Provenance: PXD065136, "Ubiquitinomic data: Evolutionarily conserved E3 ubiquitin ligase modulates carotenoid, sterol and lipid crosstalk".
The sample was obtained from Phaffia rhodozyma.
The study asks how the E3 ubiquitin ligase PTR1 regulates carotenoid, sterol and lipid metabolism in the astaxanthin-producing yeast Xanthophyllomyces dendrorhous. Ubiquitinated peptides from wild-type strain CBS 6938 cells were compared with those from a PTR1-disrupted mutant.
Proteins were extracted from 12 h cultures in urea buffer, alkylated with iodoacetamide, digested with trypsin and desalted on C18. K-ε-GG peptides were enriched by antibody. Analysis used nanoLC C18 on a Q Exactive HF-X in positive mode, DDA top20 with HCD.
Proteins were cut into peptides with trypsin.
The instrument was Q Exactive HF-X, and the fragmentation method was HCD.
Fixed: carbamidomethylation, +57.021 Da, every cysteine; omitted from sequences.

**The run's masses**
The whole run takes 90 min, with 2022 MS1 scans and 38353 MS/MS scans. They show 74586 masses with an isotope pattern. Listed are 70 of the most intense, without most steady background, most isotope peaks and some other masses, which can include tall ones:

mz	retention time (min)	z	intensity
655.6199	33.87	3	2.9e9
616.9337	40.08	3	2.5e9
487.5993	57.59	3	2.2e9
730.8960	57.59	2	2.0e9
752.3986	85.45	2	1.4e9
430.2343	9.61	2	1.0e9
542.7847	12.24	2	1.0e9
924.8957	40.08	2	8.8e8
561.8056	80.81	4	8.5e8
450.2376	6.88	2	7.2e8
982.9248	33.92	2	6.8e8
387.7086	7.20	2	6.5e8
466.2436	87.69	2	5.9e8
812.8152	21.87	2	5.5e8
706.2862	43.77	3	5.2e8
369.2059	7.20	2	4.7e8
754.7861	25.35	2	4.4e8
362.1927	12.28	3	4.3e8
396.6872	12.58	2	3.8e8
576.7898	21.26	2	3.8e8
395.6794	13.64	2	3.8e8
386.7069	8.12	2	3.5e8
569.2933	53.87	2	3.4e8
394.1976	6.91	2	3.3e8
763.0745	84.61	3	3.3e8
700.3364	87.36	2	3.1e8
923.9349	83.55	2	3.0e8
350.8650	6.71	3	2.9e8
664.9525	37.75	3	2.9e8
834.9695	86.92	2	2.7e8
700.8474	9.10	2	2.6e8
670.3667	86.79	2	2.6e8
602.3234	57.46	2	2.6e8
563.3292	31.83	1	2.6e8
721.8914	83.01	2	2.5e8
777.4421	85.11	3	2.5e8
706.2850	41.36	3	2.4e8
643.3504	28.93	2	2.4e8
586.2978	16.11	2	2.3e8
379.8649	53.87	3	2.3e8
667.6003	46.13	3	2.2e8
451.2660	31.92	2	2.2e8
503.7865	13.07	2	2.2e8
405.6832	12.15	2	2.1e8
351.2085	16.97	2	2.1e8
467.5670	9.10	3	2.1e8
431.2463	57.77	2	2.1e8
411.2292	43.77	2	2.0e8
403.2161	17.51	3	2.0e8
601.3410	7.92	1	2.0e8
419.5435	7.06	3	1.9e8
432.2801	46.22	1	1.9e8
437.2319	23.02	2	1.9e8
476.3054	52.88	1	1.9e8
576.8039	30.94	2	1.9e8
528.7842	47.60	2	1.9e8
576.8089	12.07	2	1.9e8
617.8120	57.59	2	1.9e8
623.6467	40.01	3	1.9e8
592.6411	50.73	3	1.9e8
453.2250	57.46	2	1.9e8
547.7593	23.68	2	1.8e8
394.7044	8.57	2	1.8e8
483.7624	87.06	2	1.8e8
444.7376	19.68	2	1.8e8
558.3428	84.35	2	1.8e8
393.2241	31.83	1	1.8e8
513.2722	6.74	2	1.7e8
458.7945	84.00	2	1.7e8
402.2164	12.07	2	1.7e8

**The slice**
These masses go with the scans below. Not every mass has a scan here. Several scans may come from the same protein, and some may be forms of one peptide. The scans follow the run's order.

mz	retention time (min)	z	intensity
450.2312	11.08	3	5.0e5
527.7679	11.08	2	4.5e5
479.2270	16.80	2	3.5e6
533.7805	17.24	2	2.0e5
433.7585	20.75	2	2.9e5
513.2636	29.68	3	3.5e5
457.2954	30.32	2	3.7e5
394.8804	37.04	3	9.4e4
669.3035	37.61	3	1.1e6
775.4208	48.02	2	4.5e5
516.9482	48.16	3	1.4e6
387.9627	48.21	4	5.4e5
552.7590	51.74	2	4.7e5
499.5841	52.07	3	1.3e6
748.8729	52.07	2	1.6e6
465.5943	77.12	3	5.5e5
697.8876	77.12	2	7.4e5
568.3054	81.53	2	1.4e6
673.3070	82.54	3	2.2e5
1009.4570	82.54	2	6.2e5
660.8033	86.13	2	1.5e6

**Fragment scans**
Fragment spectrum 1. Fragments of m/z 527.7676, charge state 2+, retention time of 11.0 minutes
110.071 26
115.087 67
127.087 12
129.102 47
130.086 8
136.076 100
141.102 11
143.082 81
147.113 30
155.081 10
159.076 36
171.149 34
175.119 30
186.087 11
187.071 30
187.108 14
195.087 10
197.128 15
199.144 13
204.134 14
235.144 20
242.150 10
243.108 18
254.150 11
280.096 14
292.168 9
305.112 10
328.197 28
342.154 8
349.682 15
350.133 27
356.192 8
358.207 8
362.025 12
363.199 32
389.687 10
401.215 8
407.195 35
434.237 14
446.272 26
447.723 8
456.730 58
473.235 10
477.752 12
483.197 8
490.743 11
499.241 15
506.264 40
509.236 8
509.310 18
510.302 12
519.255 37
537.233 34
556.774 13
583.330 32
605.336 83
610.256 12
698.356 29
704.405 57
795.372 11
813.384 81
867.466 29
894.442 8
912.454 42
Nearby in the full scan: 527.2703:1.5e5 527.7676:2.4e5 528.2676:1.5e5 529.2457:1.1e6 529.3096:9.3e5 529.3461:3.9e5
Candidate peptides: no confident match

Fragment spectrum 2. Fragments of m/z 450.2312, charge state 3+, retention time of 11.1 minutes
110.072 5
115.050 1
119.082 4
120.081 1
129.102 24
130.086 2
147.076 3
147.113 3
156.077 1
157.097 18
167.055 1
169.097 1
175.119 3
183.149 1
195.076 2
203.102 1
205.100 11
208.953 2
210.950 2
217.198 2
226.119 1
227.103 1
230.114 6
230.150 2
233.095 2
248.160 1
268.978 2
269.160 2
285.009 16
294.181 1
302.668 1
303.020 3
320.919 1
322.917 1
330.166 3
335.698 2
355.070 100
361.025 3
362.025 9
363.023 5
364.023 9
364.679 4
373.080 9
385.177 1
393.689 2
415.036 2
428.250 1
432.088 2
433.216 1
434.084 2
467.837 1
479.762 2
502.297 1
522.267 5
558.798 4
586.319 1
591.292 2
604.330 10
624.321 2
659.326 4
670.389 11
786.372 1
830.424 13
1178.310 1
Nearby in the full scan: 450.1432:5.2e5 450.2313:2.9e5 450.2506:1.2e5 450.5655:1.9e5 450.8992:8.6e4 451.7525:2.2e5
Candidate peptides: {"TMGTKPEPGTTTK": 0.99}
From: Iron/ascorbate family oxidoreductases (A0A0F7SU30, Phaffia rhodozyma)
Peaks accounted for:
y1-H2O: 129.102
y1-NH3: 130.086
y1: 147.113
a2: 205.100
y2-H2O: 230.150
b2: 233.095
y2: 248.160
y6(2+): 302.668
y9(2+): 479.762
y11(2+): 558.798
y6-H2O: 586.319
y6: 604.330
y12(2+): 624.321
y8: 830.424

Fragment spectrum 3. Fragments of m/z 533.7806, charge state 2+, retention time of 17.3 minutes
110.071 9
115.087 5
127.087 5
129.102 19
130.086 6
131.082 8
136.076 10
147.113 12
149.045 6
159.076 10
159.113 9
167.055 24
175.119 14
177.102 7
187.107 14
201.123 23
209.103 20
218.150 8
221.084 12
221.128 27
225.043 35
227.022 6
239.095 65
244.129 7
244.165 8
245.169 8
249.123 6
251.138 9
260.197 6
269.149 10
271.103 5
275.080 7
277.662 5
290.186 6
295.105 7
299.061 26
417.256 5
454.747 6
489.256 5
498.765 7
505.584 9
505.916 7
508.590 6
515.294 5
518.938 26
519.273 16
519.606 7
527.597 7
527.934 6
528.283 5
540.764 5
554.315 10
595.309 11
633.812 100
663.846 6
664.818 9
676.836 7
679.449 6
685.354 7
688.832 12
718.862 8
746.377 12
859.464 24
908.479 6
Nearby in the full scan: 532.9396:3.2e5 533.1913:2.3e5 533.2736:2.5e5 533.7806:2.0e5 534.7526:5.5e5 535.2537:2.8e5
Candidate peptides: {"SAAK[GG]GDYLK": 0.90}
From: D-lactaldehyde dehydrogenase (A0A0F7SJ12, Phaffia rhodozyma)
Peaks accounted for:
y1-H2O: 129.102
y1-NH3: 130.086
a2: 131.082
immonium Y: 136.076
y1: 147.113
b2: 159.076
y2: 260.197
y7(2+): 454.747
y5: 595.309
y7: 908.479

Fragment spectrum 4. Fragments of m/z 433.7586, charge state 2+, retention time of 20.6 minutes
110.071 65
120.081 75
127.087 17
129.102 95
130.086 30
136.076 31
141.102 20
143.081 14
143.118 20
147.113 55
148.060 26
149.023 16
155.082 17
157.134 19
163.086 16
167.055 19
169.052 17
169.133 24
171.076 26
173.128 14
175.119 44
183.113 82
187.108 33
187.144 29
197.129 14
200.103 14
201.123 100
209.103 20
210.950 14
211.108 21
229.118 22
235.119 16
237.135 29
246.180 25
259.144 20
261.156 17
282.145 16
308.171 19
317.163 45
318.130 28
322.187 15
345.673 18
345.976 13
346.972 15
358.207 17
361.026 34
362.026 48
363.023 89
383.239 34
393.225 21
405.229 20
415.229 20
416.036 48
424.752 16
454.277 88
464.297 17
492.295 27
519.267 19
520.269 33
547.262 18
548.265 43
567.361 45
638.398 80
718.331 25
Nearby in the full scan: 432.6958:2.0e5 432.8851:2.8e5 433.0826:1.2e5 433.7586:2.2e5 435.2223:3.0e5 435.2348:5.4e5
Candidate peptides: {"EVALAHVK": 0.99}
From: D-lactaldehyde dehydrogenase (A0A0F7SJ12, Phaffia rhodozyma)
Peaks accounted for:
immonium H: 110.071
y1-H2O: 129.102
y1-NH3: 130.086
y1: 147.113
a2: 201.123
b2-H2O: 211.108
b2: 229.118
y2: 246.180
b3-H2O: 282.145
internal-AHV: 308.171
internal-LAH: 322.187
y3: 383.239
internal-ALAH: 393.225
p-H2O(2+): 424.752
y4: 454.277
y5: 567.361
y6: 638.398

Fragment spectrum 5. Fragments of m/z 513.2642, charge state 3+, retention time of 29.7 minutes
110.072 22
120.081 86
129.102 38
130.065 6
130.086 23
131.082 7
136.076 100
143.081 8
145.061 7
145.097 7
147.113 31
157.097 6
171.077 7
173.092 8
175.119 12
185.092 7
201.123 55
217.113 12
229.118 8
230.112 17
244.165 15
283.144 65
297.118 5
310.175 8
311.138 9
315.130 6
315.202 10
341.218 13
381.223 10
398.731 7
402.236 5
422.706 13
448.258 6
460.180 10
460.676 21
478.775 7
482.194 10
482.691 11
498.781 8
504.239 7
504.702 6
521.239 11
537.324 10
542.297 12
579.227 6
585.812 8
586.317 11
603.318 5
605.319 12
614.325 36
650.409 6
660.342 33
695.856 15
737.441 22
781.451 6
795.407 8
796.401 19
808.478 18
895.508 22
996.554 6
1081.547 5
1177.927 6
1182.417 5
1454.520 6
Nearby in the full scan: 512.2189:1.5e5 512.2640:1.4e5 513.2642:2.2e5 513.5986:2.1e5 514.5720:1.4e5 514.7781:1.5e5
Candidate peptides: {"FYGSSTSASIRPHK": 0.99}
From: AAA-type ATPase (A0A0F7SQ95, Phaffia rhodozyma)
Peaks accounted for:
immonium H: 110.072
immonium F: 120.081
y1-H2O: 129.102
y1-NH3: 130.086
immonium Y: 136.076
internal-GS: 145.061
y1: 147.113
internal-SI: 201.123
a2: 283.144
b2: 311.138
y3: 381.223
y8(2+): 448.258
y9(2+): 498.781
y4: 537.324
y10(2+): 542.297
y11(2+): 585.812
y11(2+) iso1: 586.317
y12-H2O(2+): 605.319
y12(2+): 614.325
y5: 650.409
y13(2+): 695.856
y6: 737.441
y7: 808.478
y8: 895.508
y9: 996.554

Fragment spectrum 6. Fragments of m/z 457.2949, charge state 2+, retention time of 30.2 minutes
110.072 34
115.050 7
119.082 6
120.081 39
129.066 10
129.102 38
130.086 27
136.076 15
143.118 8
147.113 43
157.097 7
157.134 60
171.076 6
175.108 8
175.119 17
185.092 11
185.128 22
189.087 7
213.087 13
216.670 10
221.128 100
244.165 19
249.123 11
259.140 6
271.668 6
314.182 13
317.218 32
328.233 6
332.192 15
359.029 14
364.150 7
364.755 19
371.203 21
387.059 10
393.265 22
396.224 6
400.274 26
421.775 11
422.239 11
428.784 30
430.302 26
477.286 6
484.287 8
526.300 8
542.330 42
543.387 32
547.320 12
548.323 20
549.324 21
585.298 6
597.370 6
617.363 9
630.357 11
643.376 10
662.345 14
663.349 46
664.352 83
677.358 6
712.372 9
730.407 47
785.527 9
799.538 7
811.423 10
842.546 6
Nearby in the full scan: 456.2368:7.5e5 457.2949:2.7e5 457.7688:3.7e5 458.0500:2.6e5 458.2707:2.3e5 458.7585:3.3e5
Candidate peptides: {"AGK[GG]ILGIK": 0.99}
From: D-lactaldehyde dehydrogenase (A0A0F7SJ12, Phaffia rhodozyma)
Peaks accounted for:
b2: 129.066
y1-H2O: 129.102
y1-NH3: 130.086
y1: 147.113
y3: 317.218
b3: 371.203
y6(2+): 393.265
y7(2+): 421.775
y4: 430.302
b4: 484.287
y5: 543.387
b5: 597.370
y6: 785.527
y7: 842.546

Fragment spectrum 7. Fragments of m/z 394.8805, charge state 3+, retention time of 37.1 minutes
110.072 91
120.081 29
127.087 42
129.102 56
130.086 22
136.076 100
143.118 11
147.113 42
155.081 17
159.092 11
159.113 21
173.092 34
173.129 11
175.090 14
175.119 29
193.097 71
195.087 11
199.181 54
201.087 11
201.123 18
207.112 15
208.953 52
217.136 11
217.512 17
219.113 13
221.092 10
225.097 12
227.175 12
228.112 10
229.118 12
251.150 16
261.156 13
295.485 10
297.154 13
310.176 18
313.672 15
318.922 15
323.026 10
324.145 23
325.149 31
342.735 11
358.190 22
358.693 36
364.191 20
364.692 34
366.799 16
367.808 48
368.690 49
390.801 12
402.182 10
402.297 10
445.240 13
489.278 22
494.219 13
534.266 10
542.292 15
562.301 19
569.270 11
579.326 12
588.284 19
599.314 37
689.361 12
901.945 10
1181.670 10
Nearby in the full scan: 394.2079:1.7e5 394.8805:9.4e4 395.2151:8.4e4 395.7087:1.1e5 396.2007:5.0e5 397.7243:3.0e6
Candidate peptides: {"GYLLHGPPGSGK": 0.99}
From: AAA-type ATPase (A0A0F7SQ95, Phaffia rhodozyma)
Peaks accounted for:
immonium H: 110.072
y1-H2O: 129.102
y1-NH3: 130.086
immonium Y: 136.076
y1: 147.113
a2: 193.097
b2: 221.092
y8(2+): 368.690
y5: 445.240
y6: 542.292
y7: 599.314

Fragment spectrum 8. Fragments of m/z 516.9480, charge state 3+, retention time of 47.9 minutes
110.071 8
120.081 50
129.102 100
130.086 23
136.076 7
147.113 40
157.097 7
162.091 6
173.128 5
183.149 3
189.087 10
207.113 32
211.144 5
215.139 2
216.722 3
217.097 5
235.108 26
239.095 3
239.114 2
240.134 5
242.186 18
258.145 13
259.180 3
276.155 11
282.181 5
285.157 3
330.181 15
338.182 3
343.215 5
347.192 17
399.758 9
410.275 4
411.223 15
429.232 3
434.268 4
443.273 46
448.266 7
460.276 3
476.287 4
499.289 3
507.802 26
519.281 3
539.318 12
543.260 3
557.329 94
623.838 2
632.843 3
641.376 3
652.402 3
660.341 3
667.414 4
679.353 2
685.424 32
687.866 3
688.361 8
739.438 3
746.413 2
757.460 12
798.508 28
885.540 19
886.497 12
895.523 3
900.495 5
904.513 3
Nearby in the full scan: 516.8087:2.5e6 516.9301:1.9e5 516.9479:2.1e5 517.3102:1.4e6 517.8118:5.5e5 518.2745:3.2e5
Candidate peptides: {"GVQGVAHTASPFHLK": 0.99}
From: D-lactaldehyde dehydrogenase (A0A0F7SJ12, Phaffia rhodozyma)
Peaks accounted for:
immonium H: 110.071
immonium F: 120.081
a2: 129.102
y1-NH3: 130.086
y1: 147.113
b2: 157.097
y2-H2O: 242.186
b3: 285.157
b9(2+): 411.223
y9(2+): 519.281
y12-H2O(2+): 623.838
y12(2+): 632.843
y5: 641.376
y13-H2O(2+): 687.866
y13-NH3(2+): 688.361
y14(2+): 746.413
y8: 900.495
Probable co-eluting peptide: FSLKPIAEK (2+, m/z 516.81): b2 235.108, y2 276.155, y3 347.192, y4 460.276, b4 476.287, y5 557.329, y6 685.424, b7 757.460, y7 798.508, y8 885.540

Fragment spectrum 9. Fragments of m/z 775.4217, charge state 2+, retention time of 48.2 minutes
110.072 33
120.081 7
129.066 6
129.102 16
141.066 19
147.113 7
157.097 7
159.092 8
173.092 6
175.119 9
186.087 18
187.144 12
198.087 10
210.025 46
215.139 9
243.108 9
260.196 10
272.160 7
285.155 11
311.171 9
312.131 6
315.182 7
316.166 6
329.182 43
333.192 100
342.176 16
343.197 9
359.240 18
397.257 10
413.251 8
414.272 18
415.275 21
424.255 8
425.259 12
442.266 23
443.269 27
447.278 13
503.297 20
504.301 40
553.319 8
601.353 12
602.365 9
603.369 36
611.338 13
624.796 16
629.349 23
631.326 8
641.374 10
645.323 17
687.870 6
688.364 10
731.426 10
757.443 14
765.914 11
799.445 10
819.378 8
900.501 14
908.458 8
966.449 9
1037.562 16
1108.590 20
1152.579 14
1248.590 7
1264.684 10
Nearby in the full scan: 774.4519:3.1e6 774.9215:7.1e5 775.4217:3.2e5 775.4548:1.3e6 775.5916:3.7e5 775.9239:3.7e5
Candidate peptides: {"GVQGVAHTASPFHLK isolated at M+1": 0.99}
From: D-lactaldehyde dehydrogenase (A0A0F7SJ12, Phaffia rhodozyma)
Peaks accounted for:
immonium H: 110.072
immonium F: 120.081
a2: 129.102
y1: 147.113
b2: 157.097
y2: 260.196
b3: 285.155
b7-H2O(2+): 316.166
b4: 342.176
y3: 397.257
b7-H2O: 631.326
y5: 641.374
b13(2+): 645.323
y13-H2O(2+): 687.870
y13-NH3(2+): 688.364
p-H2O(2+): 765.914
y7: 799.445
y8: 900.501
b10: 908.458
y9: 1037.562
y10: 1108.590
b12: 1152.579
y12: 1264.684

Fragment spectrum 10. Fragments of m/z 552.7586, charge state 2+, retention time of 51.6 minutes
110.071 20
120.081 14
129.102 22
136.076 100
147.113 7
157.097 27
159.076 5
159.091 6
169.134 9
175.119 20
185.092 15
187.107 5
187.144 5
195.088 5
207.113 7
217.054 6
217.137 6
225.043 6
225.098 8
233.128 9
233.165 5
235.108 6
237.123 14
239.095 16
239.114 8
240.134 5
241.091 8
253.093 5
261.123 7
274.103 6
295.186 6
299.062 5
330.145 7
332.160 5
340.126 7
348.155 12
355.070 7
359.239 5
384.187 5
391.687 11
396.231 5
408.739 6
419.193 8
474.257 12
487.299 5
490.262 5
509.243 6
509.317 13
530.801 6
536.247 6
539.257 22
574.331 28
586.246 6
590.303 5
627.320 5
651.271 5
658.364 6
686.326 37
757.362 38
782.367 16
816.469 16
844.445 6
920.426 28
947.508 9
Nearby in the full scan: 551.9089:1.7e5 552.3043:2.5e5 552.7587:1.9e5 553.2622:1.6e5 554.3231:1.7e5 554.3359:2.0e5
Candidate peptides: {"SPYAFGSGYR": 0.99}
From: polynucleotide adenylyltransferase (A0A0F7SQ87, Phaffia rhodozyma)
Peaks accounted for:
immonium F: 120.081
immonium Y: 136.076
a2: 157.097
y1: 175.119
b2: 185.092
internal-YA-CO: 207.113
internal-PY-CO: 233.128
internal-YA: 235.108
internal-PY: 261.123
b3-H2O: 330.145
internal-PYA: 332.160
b3: 348.155
b4: 419.193
y9(2+): 509.243
internal-PYAFG: 536.247
y5: 539.257
y6: 686.326
y7: 757.362
y8: 920.426

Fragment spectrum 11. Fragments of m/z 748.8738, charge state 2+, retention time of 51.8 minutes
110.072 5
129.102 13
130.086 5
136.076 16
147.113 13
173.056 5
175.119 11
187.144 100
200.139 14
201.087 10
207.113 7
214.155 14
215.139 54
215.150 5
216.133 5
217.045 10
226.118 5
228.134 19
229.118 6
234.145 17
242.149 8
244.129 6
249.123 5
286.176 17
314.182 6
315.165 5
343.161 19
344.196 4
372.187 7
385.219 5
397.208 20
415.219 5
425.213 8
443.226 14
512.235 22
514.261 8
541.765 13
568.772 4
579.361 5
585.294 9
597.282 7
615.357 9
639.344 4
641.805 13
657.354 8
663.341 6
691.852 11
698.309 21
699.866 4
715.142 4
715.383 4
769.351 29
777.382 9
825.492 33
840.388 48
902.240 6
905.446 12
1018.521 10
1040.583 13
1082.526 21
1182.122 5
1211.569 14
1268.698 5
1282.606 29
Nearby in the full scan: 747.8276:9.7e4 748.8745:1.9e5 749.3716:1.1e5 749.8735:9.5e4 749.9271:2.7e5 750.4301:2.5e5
Candidate peptides: {"TLAEK[GG]AAWDYSK": 0.99}
From: D-lactaldehyde dehydrogenase (A0A0F7SJ12, Phaffia rhodozyma)
Peaks accounted for:
y1-H2O: 129.102
y1-NH3: 130.086
immonium Y: 136.076
y1: 147.113
a2: 187.144
internal-AE: 201.087
b2: 215.139
y2-H2O: 216.133
y2: 234.145
b3: 286.176
internal-K[GG]A: 314.182
internal-EK[GG]: 372.187
internal-K[GG]AA: 385.219
y3: 397.208
b4: 415.219
internal-AEK[GG]-H2O: 425.213
internal-AEK[GG]: 443.226
y4: 512.235
internal-AEK[GG]A: 514.261
y8(2+): 541.765
y9-H2O(2+): 597.282
b5-H2O: 639.344
y10(2+): 641.805
b5: 657.354
y5: 698.309
y6: 769.351
y7: 840.388
y8: 1082.526
y9: 1211.569
y10: 1282.606

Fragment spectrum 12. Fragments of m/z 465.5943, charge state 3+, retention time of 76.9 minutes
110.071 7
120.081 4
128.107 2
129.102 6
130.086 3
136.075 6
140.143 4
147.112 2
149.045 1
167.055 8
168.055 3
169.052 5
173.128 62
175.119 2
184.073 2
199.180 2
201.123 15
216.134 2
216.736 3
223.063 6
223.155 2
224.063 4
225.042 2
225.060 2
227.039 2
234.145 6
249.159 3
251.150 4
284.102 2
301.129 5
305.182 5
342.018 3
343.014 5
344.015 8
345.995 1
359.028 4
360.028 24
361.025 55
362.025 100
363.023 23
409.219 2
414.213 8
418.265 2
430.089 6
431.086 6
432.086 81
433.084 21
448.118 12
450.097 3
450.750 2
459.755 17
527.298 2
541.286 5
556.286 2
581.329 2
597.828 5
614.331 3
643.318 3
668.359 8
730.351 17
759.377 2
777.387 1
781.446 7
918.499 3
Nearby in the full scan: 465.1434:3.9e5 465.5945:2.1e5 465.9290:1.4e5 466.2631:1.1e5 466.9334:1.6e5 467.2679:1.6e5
Candidate peptides: {"SLLYHLSYIASK": 0.99}
From: Uncharacterized protein (A0A0F7SKG7, Phaffia rhodozyma)
Peaks accounted for:
immonium H: 110.071
y1-H2O: 129.102
y1-NH3: 130.086
immonium Y: 136.075
y1: 147.112
a2: 173.128
b2: 201.123
y2-H2O: 216.134
y2: 234.145
y3: 305.182
internal-LYH: 414.213
y4: 418.265
y8-H2O(2+): 450.750
y8(2+): 459.755
internal-LLYH: 527.298
y9(2+): 541.286
y5: 581.329
y10(2+): 597.828
b5: 614.331
y6: 668.359
y7: 781.446
y8: 918.499
Probable co-eluting peptide: SLSSFFSR (2+, m/z 465.74): y1 175.119, y3 409.219, y4 556.286, y5 643.318, y6 730.351

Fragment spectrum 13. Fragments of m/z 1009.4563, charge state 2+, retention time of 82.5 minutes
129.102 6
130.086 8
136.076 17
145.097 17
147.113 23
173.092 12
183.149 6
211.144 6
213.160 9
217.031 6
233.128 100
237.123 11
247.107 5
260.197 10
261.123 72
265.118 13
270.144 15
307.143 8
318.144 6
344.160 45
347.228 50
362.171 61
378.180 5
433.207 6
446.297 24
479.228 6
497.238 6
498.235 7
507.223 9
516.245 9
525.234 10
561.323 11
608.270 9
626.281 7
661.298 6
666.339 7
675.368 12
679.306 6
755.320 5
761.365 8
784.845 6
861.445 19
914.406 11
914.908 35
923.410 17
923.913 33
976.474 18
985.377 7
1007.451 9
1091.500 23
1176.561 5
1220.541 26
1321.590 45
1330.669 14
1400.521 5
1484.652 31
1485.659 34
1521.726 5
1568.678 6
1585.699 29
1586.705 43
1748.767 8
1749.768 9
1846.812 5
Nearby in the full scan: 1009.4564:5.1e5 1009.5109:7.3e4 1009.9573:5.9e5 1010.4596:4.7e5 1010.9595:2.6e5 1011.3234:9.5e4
Candidate peptides: {"TAPYTYTEDDWNDVSIK": 0.99}
From: D-lactaldehyde dehydrogenase (A0A0F7SJ12, Phaffia rhodozyma)
Peaks accounted for:
y1-H2O: 129.102
y1-NH3: 130.086
immonium Y: 136.076
a2: 145.097
y1: 147.113
b2: 173.092
internal-PY-CO: 233.128
internal-YT-CO: 237.123
internal-YT-H2O: 247.107
y2: 260.197
internal-PY: 261.123
internal-YT: 265.118
b3: 270.144
internal-PYT-H2O: 344.160
y3: 347.228
internal-PYT: 362.171
b4: 433.207
y4: 446.297
b5-H2O: 516.245
internal-PYTY: 525.234
y5: 561.323
internal-PYTYT: 626.281
y11(2+): 661.298
y6: 675.368
b6-H2O: 679.306
internal-PYTYTE: 755.320
y13-NH3(2+): 784.845
y7: 861.445
y15-H2O(2+): 914.406
y15(2+): 923.410
y15(2+) iso1: 923.913
y8: 976.474
y9: 1091.500
y10: 1220.541
y11: 1321.590
y12: 1484.652
y12 iso1: 1485.659
y13-NH3: 1568.678
y13: 1585.699
y13 iso1: 1586.705
y14: 1748.767
y14 iso1: 1749.768

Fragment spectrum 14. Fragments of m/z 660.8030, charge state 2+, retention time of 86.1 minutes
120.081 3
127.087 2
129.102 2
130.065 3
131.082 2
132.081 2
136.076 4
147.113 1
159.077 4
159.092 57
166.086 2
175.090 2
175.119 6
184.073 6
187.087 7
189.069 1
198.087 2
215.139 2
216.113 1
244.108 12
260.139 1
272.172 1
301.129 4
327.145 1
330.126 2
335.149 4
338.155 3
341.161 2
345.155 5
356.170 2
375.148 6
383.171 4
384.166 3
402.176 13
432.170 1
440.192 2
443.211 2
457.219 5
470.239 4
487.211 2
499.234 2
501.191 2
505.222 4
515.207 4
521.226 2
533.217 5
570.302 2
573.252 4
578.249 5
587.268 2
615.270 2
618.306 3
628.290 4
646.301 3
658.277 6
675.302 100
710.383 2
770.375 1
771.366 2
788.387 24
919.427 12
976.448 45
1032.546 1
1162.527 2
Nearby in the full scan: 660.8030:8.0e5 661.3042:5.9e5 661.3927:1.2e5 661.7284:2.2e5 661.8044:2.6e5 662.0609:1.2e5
Candidate peptides: {"TGWGMLPGWCR": 0.99}
From: F-box domain-containing protein (A0A0F7SSX8, Phaffia rhodozyma)
Peaks accounted for:
a2: 131.082
b2: 159.077
immonium W: 159.092
y1: 175.119
internal-GM: 189.069
internal-GW-CO: 216.113
internal-GW: 244.108
internal-GWG: 301.129
b3-H2O: 327.145
y2: 335.149
y5(2+): 338.155
internal-PGW: 341.161
b3: 345.155
internal-WGM: 375.148
b4-H2O: 384.166
b4: 402.176
internal-GWGM: 432.170
internal-PGWC: 501.191
a5: 505.222
b5-H2O: 515.207
y3: 521.226
b5: 533.217
y9-NH3(2+): 573.252
y4: 578.249
a6: 618.306
b6-H2O: 628.290
b6: 646.301
y5-NH3: 658.277
y5: 675.302
y6-NH3: 771.366
y6: 788.387
y7: 919.427
y8: 976.448
y9: 1162.527

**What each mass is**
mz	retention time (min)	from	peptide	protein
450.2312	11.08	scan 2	TMGTKPEPGTTTK	Iron/ascorbate family oxidoreductases (A0A0F7SU30)
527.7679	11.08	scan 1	unlabelled	-
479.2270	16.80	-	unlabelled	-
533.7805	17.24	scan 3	SAAK[GG]GDYLK	D-lactaldehyde dehydrogenase (A0A0F7SJ12)
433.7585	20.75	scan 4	EVALAHVK	D-lactaldehyde dehydrogenase (A0A0F7SJ12)
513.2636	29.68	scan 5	FYGSSTSASIRPHK	AAA-type ATPase (A0A0F7SQ95)
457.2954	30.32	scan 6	AGK[GG]ILGIK	D-lactaldehyde dehydrogenase (A0A0F7SJ12)
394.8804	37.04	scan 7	GYLLHGPPGSGK	AAA-type ATPase (A0A0F7SQ95)
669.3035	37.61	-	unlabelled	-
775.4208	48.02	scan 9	GVQGVAHTASPFHLK isolated at M+1	D-lactaldehyde dehydrogenase (A0A0F7SJ12)
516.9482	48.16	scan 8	GVQGVAHTASPFHLK	D-lactaldehyde dehydrogenase (A0A0F7SJ12)
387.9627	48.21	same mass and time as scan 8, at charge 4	GVQGVAHTASPFHLK	D-lactaldehyde dehydrogenase (A0A0F7SJ12)
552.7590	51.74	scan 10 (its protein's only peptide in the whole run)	SPYAFGSGYR	polynucleotide adenylyltransferase (A0A0F7SQ87) (rests on one peptide)
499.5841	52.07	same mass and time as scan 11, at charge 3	TLAEK[GG]AAWDYSK	D-lactaldehyde dehydrogenase (A0A0F7SJ12)
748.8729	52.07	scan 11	TLAEK[GG]AAWDYSK	D-lactaldehyde dehydrogenase (A0A0F7SJ12)
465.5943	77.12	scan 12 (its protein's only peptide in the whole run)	SLLYHLSYIASK	Uncharacterized protein (A0A0F7SKG7) (rests on one peptide)
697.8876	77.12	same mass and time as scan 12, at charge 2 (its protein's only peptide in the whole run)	SLLYHLSYIASK	Uncharacterized protein (A0A0F7SKG7) (rests on one peptide)
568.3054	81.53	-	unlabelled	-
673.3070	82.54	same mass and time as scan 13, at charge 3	TAPYTYTEDDWNDVSIK	D-lactaldehyde dehydrogenase (A0A0F7SJ12)
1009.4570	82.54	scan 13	TAPYTYTEDDWNDVSIK	D-lactaldehyde dehydrogenase (A0A0F7SJ12)
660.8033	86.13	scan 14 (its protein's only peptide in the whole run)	TGWGMLPGWCR	F-box domain-containing protein (A0A0F7SSX8) (rests on one peptide)

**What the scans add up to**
- Scans 3, 4, 6, 8, 9, 11 and 13: 6 peptides of D-lactaldehyde dehydrogenase (A0A0F7SJ12, Phaffia rhodozyma). These scans cover residues 44-52, 80-94, 140-156, 176-187, 249-256 and 319-326 of its 346 residues.
- Scans 5 and 7: 2 peptides of AAA-type ATPase (A0A0F7SQ95, Phaffia rhodozyma). These scans cover residues 316-327 and 455-468 of its 572 residues.